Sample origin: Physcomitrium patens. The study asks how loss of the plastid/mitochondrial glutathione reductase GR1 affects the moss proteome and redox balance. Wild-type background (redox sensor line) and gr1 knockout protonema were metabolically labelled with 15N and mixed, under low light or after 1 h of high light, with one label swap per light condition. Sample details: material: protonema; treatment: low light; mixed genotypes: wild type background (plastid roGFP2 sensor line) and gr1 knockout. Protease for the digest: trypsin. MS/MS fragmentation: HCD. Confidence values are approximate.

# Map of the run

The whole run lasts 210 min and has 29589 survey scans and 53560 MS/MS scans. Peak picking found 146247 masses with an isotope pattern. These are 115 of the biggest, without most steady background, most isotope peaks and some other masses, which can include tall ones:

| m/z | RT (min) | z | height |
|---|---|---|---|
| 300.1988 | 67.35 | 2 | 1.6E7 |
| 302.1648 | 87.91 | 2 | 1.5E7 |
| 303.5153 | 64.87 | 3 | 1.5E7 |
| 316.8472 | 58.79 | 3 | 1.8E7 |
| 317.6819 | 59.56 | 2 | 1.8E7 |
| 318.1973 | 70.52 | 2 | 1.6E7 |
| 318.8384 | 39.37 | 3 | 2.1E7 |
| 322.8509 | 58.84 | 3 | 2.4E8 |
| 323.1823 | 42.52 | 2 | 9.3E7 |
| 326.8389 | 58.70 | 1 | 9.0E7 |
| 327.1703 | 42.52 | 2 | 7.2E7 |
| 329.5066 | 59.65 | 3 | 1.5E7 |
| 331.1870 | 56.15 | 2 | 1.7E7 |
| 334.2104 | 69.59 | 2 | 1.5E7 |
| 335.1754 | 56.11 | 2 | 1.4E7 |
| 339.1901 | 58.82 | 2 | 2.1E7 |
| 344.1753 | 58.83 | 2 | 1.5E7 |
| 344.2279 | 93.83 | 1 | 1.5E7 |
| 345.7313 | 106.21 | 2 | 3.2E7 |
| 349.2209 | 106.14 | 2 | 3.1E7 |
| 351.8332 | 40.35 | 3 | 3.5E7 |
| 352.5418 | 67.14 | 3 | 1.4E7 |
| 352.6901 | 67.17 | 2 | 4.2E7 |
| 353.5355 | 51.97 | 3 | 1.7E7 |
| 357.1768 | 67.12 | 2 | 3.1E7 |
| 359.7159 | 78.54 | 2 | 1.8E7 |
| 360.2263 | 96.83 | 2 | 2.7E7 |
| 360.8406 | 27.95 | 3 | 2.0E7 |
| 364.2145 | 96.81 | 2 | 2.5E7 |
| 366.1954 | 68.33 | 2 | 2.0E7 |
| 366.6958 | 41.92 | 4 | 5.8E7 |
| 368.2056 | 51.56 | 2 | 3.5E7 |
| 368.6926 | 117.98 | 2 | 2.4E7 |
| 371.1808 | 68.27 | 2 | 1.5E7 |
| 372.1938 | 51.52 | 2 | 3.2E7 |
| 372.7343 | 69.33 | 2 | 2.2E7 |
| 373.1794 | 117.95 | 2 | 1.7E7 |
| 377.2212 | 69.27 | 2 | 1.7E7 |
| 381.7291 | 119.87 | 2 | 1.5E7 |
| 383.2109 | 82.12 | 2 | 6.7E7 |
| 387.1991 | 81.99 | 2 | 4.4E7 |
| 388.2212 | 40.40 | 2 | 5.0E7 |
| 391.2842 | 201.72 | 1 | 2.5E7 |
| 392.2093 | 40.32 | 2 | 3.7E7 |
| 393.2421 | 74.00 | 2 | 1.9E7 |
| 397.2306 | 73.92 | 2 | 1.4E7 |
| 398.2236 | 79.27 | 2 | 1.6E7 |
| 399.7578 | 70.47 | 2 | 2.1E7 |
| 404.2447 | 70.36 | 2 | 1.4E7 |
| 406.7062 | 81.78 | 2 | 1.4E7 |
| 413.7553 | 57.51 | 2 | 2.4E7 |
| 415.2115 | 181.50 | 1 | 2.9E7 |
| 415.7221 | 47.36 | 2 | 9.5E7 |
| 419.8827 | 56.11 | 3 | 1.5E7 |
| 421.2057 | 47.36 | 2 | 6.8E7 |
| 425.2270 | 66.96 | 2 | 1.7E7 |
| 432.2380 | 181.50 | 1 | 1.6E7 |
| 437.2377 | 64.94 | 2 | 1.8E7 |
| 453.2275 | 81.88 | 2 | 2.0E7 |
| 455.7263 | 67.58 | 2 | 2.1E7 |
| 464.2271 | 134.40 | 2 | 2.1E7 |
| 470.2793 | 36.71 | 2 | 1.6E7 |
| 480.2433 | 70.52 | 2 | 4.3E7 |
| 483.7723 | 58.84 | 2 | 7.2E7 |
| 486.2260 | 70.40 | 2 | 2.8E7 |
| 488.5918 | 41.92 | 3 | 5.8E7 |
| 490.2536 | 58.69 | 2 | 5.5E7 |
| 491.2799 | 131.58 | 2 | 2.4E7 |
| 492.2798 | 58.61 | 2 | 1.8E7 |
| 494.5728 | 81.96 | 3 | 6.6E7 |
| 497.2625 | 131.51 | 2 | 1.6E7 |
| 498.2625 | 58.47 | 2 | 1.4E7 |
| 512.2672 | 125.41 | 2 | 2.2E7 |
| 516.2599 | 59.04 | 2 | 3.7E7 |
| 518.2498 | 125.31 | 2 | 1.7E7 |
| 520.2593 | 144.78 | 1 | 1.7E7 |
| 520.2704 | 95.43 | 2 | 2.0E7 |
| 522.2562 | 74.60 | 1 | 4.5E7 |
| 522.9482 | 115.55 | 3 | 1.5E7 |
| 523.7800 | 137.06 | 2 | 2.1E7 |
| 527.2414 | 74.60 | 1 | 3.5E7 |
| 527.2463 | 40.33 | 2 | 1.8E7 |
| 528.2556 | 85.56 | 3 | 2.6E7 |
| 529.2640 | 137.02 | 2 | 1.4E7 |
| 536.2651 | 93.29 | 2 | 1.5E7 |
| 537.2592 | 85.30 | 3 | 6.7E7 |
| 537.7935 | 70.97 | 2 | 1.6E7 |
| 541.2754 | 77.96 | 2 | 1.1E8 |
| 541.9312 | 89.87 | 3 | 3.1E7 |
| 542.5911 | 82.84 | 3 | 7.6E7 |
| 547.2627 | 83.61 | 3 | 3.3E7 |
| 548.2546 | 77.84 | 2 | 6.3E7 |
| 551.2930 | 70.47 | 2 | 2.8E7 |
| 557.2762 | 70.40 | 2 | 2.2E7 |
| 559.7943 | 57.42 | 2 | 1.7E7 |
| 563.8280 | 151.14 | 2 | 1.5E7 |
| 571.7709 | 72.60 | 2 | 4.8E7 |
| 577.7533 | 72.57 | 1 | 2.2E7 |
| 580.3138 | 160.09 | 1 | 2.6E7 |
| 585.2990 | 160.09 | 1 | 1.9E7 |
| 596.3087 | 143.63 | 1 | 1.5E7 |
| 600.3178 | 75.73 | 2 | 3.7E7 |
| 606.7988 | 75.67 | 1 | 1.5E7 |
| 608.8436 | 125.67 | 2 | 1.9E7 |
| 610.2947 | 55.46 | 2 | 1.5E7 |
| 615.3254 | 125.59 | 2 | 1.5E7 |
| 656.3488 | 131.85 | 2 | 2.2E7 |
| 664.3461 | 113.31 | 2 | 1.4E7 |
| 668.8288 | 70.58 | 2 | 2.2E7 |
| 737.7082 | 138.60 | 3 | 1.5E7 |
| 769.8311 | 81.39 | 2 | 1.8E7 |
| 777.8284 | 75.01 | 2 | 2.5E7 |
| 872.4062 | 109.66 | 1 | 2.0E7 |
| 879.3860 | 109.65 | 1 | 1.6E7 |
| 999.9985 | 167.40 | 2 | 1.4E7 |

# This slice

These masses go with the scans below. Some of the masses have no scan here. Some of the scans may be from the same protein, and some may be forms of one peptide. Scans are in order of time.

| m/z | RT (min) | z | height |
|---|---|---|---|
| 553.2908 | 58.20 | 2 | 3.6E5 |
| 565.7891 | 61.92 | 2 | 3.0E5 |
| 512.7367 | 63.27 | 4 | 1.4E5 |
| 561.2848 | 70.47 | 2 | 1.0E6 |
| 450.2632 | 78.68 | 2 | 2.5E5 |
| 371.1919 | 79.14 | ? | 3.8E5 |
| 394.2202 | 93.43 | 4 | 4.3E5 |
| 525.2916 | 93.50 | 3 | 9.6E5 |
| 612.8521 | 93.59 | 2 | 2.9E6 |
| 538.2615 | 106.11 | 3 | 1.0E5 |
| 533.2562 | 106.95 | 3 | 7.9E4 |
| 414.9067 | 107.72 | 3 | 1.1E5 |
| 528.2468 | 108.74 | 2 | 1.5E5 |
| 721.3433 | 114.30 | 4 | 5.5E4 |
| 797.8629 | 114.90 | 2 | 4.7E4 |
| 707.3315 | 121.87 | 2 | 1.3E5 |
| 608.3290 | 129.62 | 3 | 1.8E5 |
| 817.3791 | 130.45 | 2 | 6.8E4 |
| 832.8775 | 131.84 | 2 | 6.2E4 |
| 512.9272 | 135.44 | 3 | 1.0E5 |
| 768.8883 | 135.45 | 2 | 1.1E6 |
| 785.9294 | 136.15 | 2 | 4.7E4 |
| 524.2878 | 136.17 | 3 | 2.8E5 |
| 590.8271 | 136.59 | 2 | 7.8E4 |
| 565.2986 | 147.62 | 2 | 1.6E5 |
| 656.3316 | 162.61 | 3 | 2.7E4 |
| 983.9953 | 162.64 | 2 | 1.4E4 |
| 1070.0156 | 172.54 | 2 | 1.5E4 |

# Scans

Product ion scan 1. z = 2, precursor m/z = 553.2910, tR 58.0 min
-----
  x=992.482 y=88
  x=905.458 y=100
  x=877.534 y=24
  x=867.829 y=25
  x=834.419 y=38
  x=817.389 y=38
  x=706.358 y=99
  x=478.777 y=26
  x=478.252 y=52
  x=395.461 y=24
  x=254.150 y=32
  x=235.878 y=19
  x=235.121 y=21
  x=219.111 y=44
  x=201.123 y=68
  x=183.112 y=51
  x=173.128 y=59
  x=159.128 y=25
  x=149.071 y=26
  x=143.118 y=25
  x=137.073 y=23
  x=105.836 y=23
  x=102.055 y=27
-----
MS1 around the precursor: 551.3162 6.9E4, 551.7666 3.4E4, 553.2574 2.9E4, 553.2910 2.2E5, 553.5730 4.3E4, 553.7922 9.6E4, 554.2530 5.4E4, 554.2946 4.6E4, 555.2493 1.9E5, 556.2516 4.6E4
Assignment: LSAQEVETTK
Match probability: 99%
What each peak is: [(102.055, "Imm-E"), (173.128, "a2"), (183.112, "b2-H2O"), (201.123, "b2"), (254.150, "b3-H2O"), (478.252, "y4"), (706.358, "y6"), (817.389, "y7-NH3"), (834.419, "y7"), (905.458, "y8"), (992.482, "y9")]

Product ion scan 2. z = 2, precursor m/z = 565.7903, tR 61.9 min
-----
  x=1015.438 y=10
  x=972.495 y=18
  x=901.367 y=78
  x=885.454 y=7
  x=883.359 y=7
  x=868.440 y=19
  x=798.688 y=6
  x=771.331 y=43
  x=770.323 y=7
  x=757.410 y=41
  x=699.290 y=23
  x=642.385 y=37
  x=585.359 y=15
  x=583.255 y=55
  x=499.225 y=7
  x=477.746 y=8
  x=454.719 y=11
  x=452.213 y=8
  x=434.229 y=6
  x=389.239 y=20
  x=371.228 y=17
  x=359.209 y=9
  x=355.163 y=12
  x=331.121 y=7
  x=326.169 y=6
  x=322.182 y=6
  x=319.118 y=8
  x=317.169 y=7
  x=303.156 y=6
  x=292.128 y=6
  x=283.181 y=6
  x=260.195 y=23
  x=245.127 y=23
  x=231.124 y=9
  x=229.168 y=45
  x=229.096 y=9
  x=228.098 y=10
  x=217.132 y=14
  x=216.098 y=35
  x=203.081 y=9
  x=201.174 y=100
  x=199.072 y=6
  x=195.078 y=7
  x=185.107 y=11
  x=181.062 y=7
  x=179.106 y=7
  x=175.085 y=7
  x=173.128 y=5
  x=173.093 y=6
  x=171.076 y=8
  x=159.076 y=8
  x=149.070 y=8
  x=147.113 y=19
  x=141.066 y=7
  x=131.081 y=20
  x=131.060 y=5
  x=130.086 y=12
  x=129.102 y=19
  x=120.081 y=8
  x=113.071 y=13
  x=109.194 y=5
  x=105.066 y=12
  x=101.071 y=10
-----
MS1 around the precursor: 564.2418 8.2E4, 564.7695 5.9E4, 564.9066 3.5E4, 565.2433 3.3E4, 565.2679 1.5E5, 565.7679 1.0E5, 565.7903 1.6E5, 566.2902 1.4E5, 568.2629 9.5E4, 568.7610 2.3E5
Assignment: GTSQDGPVELK
Match probability: 99%
What each peak is: [(101.071, "Imm-Q"), (129.102, "y1-H2O"), (130.086, "y1-NH3"), (131.081, "a2"), (141.066, "b2-H2O"), (147.113, "y1"), (159.076, "b2"), (228.098, "b3-H2O"), (260.195, "y2"), (326.169, "int. PVE"), (371.228, "y3-H2O"), (389.239, "y3"), (434.229, "y8-H2O^2"), (477.746, "y9-H2O^2"), (585.359, "y5"), (642.385, "y6"), (757.410, "y7"), (868.440, "y8-NH3"), (885.454, "y8"), (972.495, "y9")]

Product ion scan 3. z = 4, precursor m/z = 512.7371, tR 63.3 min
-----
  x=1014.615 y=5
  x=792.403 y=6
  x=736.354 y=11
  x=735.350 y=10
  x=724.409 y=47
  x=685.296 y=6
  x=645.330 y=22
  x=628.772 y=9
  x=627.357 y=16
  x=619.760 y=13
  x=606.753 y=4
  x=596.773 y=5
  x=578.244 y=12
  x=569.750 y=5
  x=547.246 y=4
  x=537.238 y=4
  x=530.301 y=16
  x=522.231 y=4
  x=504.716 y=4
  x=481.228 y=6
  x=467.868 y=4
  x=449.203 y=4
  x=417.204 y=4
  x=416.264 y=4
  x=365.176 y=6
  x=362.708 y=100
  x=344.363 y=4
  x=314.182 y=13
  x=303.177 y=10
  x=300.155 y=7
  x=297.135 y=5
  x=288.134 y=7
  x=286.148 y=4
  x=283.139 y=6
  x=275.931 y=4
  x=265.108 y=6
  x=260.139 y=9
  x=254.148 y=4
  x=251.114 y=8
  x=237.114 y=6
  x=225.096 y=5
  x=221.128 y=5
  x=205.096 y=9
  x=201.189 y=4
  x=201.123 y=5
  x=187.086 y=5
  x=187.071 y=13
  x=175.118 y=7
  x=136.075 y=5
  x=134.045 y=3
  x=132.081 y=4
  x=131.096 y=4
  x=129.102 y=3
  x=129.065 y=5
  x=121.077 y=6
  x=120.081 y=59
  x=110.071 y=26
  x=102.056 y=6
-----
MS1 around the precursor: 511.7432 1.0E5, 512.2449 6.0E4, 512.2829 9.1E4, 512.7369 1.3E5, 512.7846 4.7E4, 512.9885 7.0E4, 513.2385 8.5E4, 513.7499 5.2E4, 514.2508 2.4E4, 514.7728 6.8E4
Assignment: HSGRPGGM[Oxidation]TEETFDNLQR
Match probability: 98%
What each peak is: [(102.056, "Imm-E"), (110.071, "Imm-H"), (120.081, "Imm-F"), (175.118, "y1"), (225.096, "b2"), (286.148, "y2-NH3"), (288.134, "b6-NH3^2"), (303.177, "y2"), (416.264, "y3"), (449.203, "b9^2"), (504.716, "b10-H2O^2"), (530.301, "y4"), (578.244, "b11^2"), (619.760, "b12-H2O^2"), (628.772, "b12^2"), (645.330, "y5"), (792.403, "y6")]

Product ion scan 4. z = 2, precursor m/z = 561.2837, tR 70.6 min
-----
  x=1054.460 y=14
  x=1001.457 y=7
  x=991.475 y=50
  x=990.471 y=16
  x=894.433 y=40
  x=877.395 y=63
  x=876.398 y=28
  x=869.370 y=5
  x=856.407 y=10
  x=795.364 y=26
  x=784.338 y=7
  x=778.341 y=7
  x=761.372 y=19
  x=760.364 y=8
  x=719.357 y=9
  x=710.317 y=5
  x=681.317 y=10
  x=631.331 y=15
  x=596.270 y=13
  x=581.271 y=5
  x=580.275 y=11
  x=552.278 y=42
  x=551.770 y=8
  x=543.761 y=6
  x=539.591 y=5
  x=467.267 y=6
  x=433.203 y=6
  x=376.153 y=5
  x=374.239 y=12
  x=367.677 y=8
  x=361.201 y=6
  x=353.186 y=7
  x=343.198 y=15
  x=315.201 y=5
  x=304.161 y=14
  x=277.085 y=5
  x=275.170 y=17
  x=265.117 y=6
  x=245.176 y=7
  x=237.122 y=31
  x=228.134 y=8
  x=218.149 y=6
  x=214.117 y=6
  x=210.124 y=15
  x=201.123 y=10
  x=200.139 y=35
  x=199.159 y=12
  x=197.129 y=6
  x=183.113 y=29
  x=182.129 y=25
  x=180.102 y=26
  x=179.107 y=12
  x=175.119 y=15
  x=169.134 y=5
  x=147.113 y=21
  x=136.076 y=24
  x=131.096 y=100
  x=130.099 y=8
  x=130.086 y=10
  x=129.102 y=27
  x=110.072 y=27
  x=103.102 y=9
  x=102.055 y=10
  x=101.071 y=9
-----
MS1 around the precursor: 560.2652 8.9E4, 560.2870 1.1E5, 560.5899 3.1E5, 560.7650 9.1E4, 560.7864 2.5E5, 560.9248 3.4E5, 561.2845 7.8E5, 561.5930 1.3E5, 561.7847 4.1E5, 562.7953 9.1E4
Assignment: QVVNTFEER
Match probability: 99%
What each peak is: [(101.071, "a1"), (102.055, "Imm-E"), (175.119, "y1"), (200.139, "a2"), (210.124, "b2-H2O"), (228.134, "b2"), (304.161, "y2"), (433.203, "y3"), (552.278, "prec-H2O^2"), (580.275, "y4"), (681.317, "y5"), (778.341, "y6-NH3"), (795.364, "y6"), (894.433, "y7")]

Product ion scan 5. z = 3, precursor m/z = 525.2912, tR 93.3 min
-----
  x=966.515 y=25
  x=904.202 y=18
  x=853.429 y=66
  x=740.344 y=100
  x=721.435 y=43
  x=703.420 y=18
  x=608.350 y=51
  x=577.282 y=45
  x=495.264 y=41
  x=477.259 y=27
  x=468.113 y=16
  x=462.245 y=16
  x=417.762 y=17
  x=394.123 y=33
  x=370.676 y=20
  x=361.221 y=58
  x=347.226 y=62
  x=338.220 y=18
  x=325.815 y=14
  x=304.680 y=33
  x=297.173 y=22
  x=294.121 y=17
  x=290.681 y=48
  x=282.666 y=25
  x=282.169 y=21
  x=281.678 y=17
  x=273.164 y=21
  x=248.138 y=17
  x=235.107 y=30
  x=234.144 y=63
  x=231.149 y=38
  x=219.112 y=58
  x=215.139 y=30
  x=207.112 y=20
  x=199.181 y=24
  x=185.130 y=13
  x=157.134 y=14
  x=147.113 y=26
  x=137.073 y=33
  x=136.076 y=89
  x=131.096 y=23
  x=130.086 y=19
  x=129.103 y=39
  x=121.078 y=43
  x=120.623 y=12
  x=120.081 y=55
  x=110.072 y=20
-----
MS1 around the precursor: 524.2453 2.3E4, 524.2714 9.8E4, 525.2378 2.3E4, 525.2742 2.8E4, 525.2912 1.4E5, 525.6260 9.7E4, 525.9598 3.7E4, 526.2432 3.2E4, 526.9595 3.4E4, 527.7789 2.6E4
Assignment: KQHTLIIYDDLSK
Match probability: 99%
What each peak is: [(110.072, "Imm-H"), (120.081, "b2-H2O^2"), (129.103, "y1-H2O"), (130.086, "y1-NH3"), (136.076, "Imm-Y"), (147.113, "y1"), (215.139, "int. TL"), (234.144, "y2"), (248.138, "b4^2"), (304.680, "b5^2"), (347.226, "y3"), (361.221, "b6^2"), (370.676, "y6^2"), (394.123, "int. YDD"), (417.762, "b7^2"), (477.259, "b4-H2O"), (495.264, "b4"), (577.282, "y5"), (608.350, "b5"), (703.420, "b6-H2O"), (721.435, "b6"), (740.344, "y6"), (853.429, "y7"), (966.515, "y8")]

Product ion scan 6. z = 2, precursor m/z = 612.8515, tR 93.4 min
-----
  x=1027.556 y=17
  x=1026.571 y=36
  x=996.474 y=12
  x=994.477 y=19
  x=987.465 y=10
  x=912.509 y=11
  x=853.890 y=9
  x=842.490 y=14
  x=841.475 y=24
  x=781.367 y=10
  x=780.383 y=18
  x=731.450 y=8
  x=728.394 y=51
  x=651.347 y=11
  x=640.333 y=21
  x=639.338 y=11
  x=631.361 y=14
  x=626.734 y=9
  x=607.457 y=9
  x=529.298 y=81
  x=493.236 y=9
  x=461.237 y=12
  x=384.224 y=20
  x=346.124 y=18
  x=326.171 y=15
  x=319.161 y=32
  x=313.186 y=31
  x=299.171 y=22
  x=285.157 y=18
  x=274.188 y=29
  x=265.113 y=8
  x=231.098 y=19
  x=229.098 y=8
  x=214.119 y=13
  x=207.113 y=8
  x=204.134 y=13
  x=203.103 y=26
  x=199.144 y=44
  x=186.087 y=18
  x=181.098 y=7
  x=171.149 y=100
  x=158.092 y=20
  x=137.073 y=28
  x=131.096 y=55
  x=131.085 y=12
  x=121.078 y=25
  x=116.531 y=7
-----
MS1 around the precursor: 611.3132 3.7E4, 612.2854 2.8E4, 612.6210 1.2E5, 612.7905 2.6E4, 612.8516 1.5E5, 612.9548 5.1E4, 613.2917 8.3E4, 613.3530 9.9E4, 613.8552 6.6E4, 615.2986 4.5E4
Assignment: VVNALAQPIDGK
Match probability: 99%
What each peak is: [(158.092, "int. NA-CO"), (171.149, "a2"), (186.087, "int. NA"), (199.144, "b2"), (204.134, "y2"), (214.119, "int. VN"), (285.157, "int. VNA"), (299.171, "int. NAL"), (313.186, "b3"), (319.161, "y3"), (326.171, "int. PID"), (384.224, "b4"), (529.298, "y5"), (640.333, "y6-NH3"), (728.394, "y7"), (841.475, "y8"), (912.509, "y9")]

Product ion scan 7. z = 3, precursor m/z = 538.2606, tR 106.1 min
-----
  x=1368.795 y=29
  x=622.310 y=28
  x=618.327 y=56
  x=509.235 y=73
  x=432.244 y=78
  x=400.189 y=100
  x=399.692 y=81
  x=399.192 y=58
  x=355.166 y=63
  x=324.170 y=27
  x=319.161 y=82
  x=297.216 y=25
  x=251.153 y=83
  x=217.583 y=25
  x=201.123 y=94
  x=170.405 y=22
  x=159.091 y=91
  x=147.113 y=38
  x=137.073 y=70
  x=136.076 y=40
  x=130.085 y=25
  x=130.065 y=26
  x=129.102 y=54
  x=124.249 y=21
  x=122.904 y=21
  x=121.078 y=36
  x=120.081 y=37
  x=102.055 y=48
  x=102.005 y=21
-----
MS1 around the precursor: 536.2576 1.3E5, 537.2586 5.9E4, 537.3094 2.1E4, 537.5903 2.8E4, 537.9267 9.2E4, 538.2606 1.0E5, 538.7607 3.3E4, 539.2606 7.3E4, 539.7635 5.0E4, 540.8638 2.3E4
Assignment: LHEEINEEWIGDK via the M+1 peak
Match probability: 98%
What each peak is: [(102.055, "Imm-E"), (129.102, "y1-H2O"), (130.085, "y1-NH3"), (147.113, "y1"), (159.091, "Imm-W"), (251.153, "b2"), (319.161, "y3"), (432.244, "y4"), (509.235, "b4"), (618.327, "y5")]

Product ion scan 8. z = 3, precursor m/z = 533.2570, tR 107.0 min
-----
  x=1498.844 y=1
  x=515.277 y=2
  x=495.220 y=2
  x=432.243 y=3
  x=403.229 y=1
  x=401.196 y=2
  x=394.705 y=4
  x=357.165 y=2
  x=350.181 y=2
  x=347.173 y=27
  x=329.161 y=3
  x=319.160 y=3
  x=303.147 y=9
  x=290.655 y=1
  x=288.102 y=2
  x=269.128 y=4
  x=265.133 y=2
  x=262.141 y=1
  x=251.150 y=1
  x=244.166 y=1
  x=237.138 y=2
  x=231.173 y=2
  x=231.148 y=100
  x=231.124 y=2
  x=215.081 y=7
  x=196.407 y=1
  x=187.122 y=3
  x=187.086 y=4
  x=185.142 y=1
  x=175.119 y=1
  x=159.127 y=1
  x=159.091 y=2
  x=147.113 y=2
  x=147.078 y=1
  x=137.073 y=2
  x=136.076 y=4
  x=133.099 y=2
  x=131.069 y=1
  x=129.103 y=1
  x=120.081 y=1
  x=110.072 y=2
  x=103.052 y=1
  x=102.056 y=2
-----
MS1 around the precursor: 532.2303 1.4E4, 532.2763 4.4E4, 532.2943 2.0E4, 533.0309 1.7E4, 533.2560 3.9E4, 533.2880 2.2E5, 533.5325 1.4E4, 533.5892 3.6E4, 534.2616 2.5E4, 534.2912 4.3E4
Assignment: LHEDINEEWIGDK
Match probability: 90%
What each peak is: [(102.056, "Imm-E"), (110.072, "Imm-H"), (129.103, "y1-H2O"), (147.113, "y1"), (159.091, "Imm-W"), (251.150, "b2"), (262.141, "y2"), (319.160, "y3"), (432.243, "y4"), (495.220, "b4")]

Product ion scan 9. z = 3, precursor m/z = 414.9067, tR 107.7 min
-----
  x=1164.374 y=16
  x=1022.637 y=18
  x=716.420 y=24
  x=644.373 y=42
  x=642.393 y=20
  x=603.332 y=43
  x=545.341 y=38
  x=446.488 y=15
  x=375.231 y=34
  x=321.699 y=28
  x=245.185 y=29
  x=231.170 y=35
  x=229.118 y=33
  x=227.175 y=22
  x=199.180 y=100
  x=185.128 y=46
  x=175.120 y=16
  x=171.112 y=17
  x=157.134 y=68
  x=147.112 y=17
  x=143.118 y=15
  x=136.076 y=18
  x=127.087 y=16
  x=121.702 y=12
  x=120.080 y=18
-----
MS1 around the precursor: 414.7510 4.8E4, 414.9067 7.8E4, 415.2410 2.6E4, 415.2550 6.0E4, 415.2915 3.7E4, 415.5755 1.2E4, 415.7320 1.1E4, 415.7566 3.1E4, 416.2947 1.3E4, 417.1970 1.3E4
Assignment: LIESSAPGIISR
Match probability: 90%
What each peak is: [(175.120, "y1"), (199.180, "a2"), (227.175, "b2"), (321.699, "y6^2"), (375.231, "y3"), (545.341, "y5"), (642.393, "y6")]

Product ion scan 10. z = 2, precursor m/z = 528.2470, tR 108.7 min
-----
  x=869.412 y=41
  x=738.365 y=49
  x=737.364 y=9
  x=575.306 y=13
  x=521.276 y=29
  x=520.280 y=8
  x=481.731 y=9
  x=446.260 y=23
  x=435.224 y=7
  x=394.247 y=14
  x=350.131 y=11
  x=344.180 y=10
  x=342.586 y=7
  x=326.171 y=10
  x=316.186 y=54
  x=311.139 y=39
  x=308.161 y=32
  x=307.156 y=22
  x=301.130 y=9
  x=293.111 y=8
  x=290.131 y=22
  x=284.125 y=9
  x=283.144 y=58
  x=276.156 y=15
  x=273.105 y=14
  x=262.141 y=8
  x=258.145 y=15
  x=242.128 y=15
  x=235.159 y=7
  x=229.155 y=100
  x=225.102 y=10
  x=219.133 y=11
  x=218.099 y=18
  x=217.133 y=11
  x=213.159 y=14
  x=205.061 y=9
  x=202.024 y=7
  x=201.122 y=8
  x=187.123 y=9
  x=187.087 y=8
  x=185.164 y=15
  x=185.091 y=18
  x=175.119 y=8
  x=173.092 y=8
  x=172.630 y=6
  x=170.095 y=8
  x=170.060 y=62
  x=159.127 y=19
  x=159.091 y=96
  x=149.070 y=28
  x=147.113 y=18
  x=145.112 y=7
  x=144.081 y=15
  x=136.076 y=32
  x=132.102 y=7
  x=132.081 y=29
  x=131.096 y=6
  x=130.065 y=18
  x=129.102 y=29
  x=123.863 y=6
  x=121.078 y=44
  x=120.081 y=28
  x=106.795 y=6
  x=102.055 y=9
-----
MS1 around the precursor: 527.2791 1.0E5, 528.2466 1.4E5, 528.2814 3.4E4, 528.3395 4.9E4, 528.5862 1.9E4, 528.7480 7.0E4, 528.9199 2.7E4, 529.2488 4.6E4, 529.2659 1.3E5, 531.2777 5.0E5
Assignment: WMYEGIEK
Match probability: 99%
What each peak is: [(102.055, "Imm-E"), (129.102, "y1-H2O"), (136.076, "Imm-Y"), (147.113, "y1"), (159.091, "Imm-W"), (258.145, "y2-H2O"), (276.156, "y2"), (290.131, "a2"), (446.260, "y4"), (575.306, "y5"), (738.365, "y6"), (869.412, "y7")]

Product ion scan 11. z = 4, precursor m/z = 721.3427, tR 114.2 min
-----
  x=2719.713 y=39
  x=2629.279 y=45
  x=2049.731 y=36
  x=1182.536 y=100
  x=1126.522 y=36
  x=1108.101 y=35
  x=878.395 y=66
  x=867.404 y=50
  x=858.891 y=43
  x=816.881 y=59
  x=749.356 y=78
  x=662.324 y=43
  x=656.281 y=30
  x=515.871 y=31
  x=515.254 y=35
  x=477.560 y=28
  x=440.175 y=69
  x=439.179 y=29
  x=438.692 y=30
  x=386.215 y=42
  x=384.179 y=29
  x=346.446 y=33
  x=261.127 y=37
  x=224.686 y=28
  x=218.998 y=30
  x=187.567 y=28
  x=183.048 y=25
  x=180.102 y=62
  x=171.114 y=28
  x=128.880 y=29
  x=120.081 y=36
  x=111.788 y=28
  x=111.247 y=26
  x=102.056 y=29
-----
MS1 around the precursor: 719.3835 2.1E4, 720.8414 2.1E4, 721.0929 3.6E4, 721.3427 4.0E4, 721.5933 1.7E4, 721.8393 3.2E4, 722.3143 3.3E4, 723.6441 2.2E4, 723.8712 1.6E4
Assignment: SPSHTIEVHLGNSSGETPTAESFEPNR via the M+2 peak
Match probability: 90%
What each peak is: [(102.056, "Imm-E"), (120.081, "Imm-F"), (386.215, "y3"), (515.254, "y4"), (662.324, "y5"), (749.356, "y6"), (816.881, "b16^2"), (858.891, "b17-NH3^2"), (867.404, "b17^2"), (878.395, "y7")]

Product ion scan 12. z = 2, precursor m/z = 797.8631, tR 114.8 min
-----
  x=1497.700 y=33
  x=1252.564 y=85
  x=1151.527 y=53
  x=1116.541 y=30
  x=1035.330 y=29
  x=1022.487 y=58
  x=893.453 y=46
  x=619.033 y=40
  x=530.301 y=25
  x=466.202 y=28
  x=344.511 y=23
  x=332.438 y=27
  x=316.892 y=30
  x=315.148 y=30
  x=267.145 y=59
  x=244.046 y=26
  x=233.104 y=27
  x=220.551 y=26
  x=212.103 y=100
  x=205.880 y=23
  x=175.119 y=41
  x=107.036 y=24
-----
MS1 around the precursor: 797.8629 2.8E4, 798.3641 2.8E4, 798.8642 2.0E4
Assignment: PGGMTEETFDNLQR
Match probability: 99%
What each peak is: [(175.119, "y1"), (212.103, "b3"), (530.301, "y4"), (893.453, "y7"), (1022.487, "y8"), (1151.527, "y9"), (1252.564, "y10")]

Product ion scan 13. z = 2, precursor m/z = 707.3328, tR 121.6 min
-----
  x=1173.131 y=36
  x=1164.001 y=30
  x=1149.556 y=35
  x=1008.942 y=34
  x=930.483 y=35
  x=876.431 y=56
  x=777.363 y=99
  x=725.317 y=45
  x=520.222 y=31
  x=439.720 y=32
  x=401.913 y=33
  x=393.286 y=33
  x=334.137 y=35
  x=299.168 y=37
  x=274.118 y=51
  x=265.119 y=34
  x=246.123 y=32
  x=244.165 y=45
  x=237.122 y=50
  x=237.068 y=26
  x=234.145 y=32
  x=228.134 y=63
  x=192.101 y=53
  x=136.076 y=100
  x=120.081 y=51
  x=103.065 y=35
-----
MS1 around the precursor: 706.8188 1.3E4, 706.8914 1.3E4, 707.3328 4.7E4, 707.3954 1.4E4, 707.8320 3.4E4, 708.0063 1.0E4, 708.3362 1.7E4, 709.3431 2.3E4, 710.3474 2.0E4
Assignment: YTSWVAIDDESK
Match probability: 90%
What each peak is: [(136.076, "Imm-Y"), (234.145, "y2"), (237.122, "a2"), (246.123, "int. SW-CO"), (265.119, "b2"), (274.118, "int. SW"), (334.137, "b3-H2O"), (520.222, "b4-H2O"), (777.363, "y7"), (876.431, "y8")]

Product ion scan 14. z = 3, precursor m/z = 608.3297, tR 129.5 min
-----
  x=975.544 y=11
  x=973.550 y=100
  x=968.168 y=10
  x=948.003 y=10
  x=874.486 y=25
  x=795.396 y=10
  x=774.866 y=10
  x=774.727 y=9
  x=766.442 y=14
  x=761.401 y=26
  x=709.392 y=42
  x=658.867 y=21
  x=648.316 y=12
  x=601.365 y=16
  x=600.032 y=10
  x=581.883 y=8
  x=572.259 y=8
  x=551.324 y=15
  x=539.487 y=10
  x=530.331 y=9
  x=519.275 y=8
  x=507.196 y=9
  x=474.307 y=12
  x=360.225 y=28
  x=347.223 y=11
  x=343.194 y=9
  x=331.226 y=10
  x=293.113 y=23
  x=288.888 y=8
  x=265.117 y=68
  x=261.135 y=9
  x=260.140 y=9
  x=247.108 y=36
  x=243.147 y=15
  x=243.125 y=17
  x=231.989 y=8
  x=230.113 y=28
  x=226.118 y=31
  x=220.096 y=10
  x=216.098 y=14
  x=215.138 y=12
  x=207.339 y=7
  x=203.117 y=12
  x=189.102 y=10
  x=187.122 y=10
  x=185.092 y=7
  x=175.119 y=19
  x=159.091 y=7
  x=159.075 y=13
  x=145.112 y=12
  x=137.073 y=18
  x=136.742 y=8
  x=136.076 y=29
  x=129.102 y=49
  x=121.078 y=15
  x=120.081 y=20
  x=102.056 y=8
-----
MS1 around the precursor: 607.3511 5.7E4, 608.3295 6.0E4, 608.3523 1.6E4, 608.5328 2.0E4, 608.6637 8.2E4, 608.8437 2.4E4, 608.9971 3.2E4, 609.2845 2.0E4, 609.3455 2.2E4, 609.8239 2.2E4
Assignment: EYLTTNKPQFAEIIR
Match probability: 99%
What each peak is: [(102.056, "a1"), (120.081, "Imm-F"), (136.076, "Imm-Y"), (175.119, "y1"), (265.117, "a2"), (293.113, "b2"), (530.331, "y4"), (551.324, "y9^2"), (601.365, "y5"), (658.867, "y11^2"), (709.392, "y12^2"), (973.550, "y8")]

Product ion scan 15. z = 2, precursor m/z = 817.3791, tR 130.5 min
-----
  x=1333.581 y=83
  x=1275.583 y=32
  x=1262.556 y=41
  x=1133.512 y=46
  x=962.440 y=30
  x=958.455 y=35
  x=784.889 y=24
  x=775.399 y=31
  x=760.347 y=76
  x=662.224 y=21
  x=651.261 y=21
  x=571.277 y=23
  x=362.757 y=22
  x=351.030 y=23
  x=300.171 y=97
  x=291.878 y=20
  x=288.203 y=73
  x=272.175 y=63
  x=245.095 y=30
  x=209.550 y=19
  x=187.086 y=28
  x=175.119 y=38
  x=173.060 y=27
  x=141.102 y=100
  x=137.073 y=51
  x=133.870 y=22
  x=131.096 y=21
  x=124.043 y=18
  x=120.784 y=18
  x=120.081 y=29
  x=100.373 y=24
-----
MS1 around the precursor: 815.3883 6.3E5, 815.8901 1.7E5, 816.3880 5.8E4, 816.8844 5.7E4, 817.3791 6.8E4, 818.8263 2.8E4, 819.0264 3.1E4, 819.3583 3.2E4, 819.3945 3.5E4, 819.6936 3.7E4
Assignment: LWAEGDGESVDADLR via the M+1 peak
Match probability: 99%
What each peak is: [(175.119, "y1"), (272.175, "a2"), (288.203, "y2"), (300.171, "b2"), (571.277, "y5-H2O"), (760.347, "y14^2"), (775.399, "y7"), (1133.512, "y11"), (1262.556, "y12"), (1333.581, "y13")]

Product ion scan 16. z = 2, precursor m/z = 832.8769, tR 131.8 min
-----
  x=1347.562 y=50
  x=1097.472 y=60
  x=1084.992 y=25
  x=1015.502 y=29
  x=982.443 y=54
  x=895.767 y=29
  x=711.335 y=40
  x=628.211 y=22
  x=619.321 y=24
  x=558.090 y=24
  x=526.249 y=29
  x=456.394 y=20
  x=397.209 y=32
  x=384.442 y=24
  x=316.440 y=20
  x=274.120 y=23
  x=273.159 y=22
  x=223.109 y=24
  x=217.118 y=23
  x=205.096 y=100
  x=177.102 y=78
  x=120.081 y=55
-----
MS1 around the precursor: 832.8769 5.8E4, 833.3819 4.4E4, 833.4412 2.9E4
Assignment: GFLSYDGDVNAEYSK
Match probability: 99%
What each peak is: [(120.081, "Imm-F"), (177.102, "a2"), (205.096, "b2"), (217.118, "y2-NH3"), (397.209, "y3"), (526.249, "y4"), (711.335, "y6"), (982.443, "y9"), (1097.472, "y10"), (1347.562, "y12")]

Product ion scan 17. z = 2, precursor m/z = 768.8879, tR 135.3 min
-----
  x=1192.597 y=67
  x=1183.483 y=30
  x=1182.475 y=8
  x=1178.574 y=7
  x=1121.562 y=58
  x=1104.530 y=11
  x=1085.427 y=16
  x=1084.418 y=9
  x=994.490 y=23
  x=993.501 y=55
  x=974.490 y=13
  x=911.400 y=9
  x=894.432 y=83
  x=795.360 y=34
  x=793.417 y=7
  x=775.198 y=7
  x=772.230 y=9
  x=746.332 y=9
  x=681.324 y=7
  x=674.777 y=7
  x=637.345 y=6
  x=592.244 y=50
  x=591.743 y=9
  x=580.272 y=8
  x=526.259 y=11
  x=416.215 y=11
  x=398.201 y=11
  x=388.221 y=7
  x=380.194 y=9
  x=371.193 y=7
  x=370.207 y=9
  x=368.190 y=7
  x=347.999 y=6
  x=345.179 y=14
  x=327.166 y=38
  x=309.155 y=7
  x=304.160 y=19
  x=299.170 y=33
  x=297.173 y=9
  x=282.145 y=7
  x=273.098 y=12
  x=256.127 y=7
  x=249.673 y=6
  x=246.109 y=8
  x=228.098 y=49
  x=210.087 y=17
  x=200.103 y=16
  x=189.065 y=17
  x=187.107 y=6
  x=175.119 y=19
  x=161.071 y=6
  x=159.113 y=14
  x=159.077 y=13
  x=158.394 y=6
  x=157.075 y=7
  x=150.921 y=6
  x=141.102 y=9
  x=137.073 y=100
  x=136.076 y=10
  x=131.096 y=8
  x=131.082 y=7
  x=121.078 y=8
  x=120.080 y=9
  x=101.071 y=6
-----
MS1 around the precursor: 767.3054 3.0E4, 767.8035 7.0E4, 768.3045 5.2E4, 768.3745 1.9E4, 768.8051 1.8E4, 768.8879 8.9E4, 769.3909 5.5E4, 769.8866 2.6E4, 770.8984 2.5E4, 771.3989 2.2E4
Relative to scan 4, the neutral mass is about 415.21 Da heavier. Recurring here: scan 4's y1, y2, y4, y5, y6 and y7.
Assignment: ASSVAQVVNTFEER
Match probability: 99%
What each peak is: [(101.071, "Imm-Q"), (120.080, "Imm-F"), (131.082, "a2"), (159.077, "b2"), (159.113, "int. SV-CO"), (175.119, "y1"), (187.107, "int. SV"), (200.103, "int. AQ"), (228.098, "b3-H2O"), (246.109, "b3"), (299.170, "int. VAQ"), (304.160, "y2"), (327.166, "b4-H2O"), (345.179, "b4"), (388.221, "a5"), (398.201, "b5-H2O"), (416.215, "b5"), (526.259, "b6-H2O"), (580.272, "y4"), (681.324, "y5"), (795.360, "y6"), (894.432, "y7"), (993.501, "y8"), (1104.530, "y9-NH3"), (1121.562, "y9"), (1192.597, "y10")]

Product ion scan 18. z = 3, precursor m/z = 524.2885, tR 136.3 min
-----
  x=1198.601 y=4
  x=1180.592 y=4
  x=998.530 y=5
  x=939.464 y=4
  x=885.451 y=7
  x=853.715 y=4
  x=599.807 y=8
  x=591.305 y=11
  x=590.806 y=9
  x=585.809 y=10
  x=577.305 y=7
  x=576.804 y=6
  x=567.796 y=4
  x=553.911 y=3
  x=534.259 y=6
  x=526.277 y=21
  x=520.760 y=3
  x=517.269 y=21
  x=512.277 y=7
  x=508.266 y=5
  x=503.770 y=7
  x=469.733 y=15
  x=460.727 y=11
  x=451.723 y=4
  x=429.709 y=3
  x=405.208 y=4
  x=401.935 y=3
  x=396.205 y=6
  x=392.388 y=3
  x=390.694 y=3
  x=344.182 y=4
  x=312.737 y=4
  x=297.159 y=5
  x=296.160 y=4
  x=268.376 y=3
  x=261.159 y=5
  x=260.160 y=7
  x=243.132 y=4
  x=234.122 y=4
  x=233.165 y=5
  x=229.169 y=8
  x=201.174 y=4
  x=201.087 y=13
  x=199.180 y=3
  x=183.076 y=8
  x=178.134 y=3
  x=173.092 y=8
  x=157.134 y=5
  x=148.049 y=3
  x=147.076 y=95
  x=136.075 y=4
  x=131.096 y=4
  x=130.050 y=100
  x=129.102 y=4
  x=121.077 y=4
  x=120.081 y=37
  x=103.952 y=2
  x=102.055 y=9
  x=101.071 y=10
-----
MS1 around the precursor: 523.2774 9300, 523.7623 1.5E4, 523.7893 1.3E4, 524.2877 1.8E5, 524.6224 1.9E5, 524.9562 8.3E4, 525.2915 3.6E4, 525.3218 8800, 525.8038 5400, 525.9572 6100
Assignment: EAIKEHTELFLLQ
Match probability: 99%
What each peak is: [(101.071, "Imm-Q"), (102.055, "a1"), (120.081, "Imm-F"), (130.050, "y1-NH3"), (147.076, "y1"), (173.092, "a2"), (183.076, "b2-H2O"), (201.087, "b2"), (233.165, "int. LF-CO"), (243.132, "y2-NH3"), (260.160, "y2"), (261.159, "int. LF"), (296.160, "b3-H2O"), (344.182, "int. TEL"), (396.205, "b7-H2O^2"), (405.208, "b7^2"), (460.727, "b8-H2O^2"), (469.733, "b8^2"), (517.269, "b9-H2O^2"), (526.277, "b9^2"), (590.806, "b10-H2O^2"), (591.305, "b10-H2O^2 13C"), (599.807, "b10^2"), (1180.592, "b10-H2O"), (1198.601, "b10")]

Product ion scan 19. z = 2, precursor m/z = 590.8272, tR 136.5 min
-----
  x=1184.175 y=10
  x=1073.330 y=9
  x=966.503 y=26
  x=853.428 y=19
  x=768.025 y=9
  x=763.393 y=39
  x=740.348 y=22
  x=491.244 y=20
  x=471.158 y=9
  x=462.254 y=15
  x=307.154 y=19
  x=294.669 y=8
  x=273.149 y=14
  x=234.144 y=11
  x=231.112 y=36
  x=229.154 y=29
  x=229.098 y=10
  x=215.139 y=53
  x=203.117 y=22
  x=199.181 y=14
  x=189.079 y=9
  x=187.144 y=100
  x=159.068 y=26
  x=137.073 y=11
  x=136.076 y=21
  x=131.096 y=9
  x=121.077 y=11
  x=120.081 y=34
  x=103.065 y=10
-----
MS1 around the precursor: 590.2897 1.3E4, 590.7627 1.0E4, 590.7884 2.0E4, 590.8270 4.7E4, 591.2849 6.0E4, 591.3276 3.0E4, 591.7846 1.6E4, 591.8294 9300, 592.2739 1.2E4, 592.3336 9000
Against scan 5, the neutral mass is about 393.21 Da lighter. The peaks in common include that scan's y2, y6, y7 and y8. Moved by the same mass: that scan's b5 to 215.139 (b2 here).
Assignment: TLIIYDDLSK
Match probability: 99%
What each peak is: [(136.076, "Imm-Y"), (187.144, "a2"), (215.139, "b2"), (234.144, "y2"), (462.254, "y4"), (740.348, "y6"), (853.428, "y7"), (966.503, "y8")]

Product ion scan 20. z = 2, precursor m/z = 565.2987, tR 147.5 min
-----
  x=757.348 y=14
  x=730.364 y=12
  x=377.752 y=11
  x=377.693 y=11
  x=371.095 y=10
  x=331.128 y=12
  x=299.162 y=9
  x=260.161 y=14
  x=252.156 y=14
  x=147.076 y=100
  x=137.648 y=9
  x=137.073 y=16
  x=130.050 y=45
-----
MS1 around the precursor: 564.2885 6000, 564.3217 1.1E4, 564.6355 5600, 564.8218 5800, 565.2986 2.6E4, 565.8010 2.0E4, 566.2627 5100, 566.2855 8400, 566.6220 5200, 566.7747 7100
Against scan 18, this peptide measures about 441.26 Da lighter. Recurring here: scan 18's y1 and y2. Shifted by that mass: that scan's b10 to 757.348 (b6 here).
Assignment: EHTELFLLQ
Match probability: 75%
What each peak is: [(130.050, "y1-NH3"), (147.076, "y1"), (260.161, "y2"), (757.348, "b6")]

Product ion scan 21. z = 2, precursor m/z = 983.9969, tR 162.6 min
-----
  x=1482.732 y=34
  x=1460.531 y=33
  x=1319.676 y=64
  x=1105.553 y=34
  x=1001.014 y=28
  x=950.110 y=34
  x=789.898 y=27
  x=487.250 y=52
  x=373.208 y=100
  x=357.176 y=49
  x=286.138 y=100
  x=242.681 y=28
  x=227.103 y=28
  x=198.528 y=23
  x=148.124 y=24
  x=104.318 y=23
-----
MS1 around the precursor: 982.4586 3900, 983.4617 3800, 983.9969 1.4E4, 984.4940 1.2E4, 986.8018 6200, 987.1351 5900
Assignment: DAVAQYTLEQTFLNPEK
Match probability: 90%
What each peak is: [(227.103, "int. PE"), (286.138, "b3"), (357.176, "b4"), (373.208, "y3"), (487.250, "y4"), (1105.553, "y9"), (1319.676, "y11"), (1482.732, "y12")]

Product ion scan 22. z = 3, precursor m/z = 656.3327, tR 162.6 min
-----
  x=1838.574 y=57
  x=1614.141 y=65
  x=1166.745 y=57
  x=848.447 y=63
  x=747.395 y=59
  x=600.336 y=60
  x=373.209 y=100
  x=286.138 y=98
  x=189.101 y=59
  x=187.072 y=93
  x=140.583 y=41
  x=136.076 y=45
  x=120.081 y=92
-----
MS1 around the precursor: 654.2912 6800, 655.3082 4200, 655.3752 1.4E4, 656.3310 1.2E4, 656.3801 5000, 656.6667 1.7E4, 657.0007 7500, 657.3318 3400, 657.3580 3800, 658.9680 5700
Assignment: DAVAQYTLEQTFLNPEK
Match probability: 90%
What each peak is: [(120.081, "Imm-F"), (136.076, "Imm-Y"), (187.072, "b2"), (286.138, "b3"), (373.209, "y3"), (600.336, "y5"), (747.395, "y6"), (848.447, "y7")]

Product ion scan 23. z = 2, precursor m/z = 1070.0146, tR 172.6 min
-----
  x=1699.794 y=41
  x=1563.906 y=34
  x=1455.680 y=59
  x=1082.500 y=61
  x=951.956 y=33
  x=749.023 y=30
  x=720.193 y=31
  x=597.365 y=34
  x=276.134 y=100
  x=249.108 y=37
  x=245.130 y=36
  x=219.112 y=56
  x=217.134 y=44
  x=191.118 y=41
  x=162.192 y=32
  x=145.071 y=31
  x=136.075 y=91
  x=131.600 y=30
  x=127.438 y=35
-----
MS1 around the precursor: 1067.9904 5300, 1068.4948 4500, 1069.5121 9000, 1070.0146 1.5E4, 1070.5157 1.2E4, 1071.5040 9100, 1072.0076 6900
Assignment: AFGYPFPYLYDETQEVAK via the M+1 peak
Match probability: 90%
What each peak is: [(136.075, "Imm-Y"), (191.118, "a2"), (217.134, "int. PF-CO"), (219.112, "b2"), (245.130, "int. PF"), (276.134, "b3"), (951.956, "y16-NH3^2"), (1082.500, "y9"), (1455.680, "y12"), (1699.794, "y14")]

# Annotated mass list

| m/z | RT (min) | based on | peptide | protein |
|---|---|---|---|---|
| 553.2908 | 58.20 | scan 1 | LSAQEVETTK | VWFA domain-containing protein (A0A2K1K686) |
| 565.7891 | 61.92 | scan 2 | GTSQDGPVELK | VWFA domain-containing protein (A0A2K1K686) |
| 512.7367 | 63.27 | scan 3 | HSGRPGGM[Oxidation]TEETFDNLQR | Large ribosomal subunit protein uL13c (A0A2K1IH94) |
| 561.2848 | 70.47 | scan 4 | QVVNTFEER | atpA |
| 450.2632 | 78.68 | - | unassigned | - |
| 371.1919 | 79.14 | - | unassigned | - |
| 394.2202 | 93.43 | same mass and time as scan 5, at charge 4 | KQHTLIIYDDLSK | atpA |
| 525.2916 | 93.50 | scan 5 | KQHTLIIYDDLSK | atpA |
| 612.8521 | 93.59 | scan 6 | VVNALAQPIDGK | atpA |
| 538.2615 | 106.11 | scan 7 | LHEEINEEWIGDK via the M+1 peak | NADH:ubiquinone oxidoreductase 76 kDa subunit (A9RU38) |
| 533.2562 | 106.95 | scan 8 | LHEDINEEWIGDK | a variant or close relative of NADH:ubiquinone oxidoreductase 76 kDa subunit (A9RU38) |
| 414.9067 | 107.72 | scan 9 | LIESSAPGIISR | atpA |
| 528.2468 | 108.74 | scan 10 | WMYEGIEK | Large ribosomal subunit protein uL13c (A0A2K1IH94) |
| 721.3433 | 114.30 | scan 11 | SPSHTIEVHLGNSSGETPTAESFEPNR via the M+2 peak | VWFA domain-containing protein (A0A2K1K686) |
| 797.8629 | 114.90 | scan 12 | PGGMTEETFDNLQR | Large ribosomal subunit protein uL13c (A0A2K1IH94) |
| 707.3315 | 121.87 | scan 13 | YTSWVAIDDESK | VWFA domain-containing protein (A0A2K1K686) |
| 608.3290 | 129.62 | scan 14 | EYLTTNKPQFAEIIR | atpA |
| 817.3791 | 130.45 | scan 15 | LWAEGDGESVDADLR via the M+1 peak | NADH:ubiquinone oxidoreductase 76 kDa subunit (A9RU38) |
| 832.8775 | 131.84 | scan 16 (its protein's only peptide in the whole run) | GFLSYDGDVNAEYSK | Rieske domain-containing protein (A0A2K1KV52) (rests on one peptide) |
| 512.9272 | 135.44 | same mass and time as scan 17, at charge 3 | ASSVAQVVNTFEER | atpA |
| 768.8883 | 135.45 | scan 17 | ASSVAQVVNTFEER | atpA |
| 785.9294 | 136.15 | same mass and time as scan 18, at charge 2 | EAIKEHTELFLLQ | atpA |
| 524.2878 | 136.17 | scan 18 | EAIKEHTELFLLQ | atpA |
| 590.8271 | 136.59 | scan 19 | TLIIYDDLSK | atpA |
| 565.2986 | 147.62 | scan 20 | EHTELFLLQ (uncertain) | atpA, if the peptide is right |
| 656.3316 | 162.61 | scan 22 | DAVAQYTLEQTFLNPEK | VWFA domain-containing protein (A0A2K1K686) |
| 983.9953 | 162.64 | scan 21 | DAVAQYTLEQTFLNPEK | VWFA domain-containing protein (A0A2K1K686) |
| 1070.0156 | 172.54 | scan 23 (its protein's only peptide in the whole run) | AFGYPFPYLYDETQEVAK via the M+1 peak | Thioredoxin domain-containing protein (A0A2K1IHN5) (rests on one peptide) |

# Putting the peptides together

- Scans 1, 2, 11, 13, 21 and 22: 5 peptides of VWFA domain-containing protein (LOC112285653, A0A2K1K686). These scans cover residues 34-50, 194-220, 581-591, 683-694 and 928-937 of its 998 residues.
- Scans 3, 10 and 12: 3 peptides of Large ribosomal subunit protein uL13c (LOC112276834, A0A2K1IH94). These scans cover residues 72-79 and 165-182 of its 239 residues.
- Scans 4, 5, 6, 9, 14, 17, 18 and 19: 8 peptides of ATP synthase subunit alpha, chloroplastic (atpA, Q6YXK3). These scans cover residues 108-119, 129-140, 203-216, 254-266, 463-477 and 492-504 of its 507 residues. Scan 20 may belong here too.
- Scans 7, 8 and 15: 3 peptides of NADH:ubiquinone oxidoreductase 76 kDa subunit (LOC112291282, A9RU38) or of its close relatives.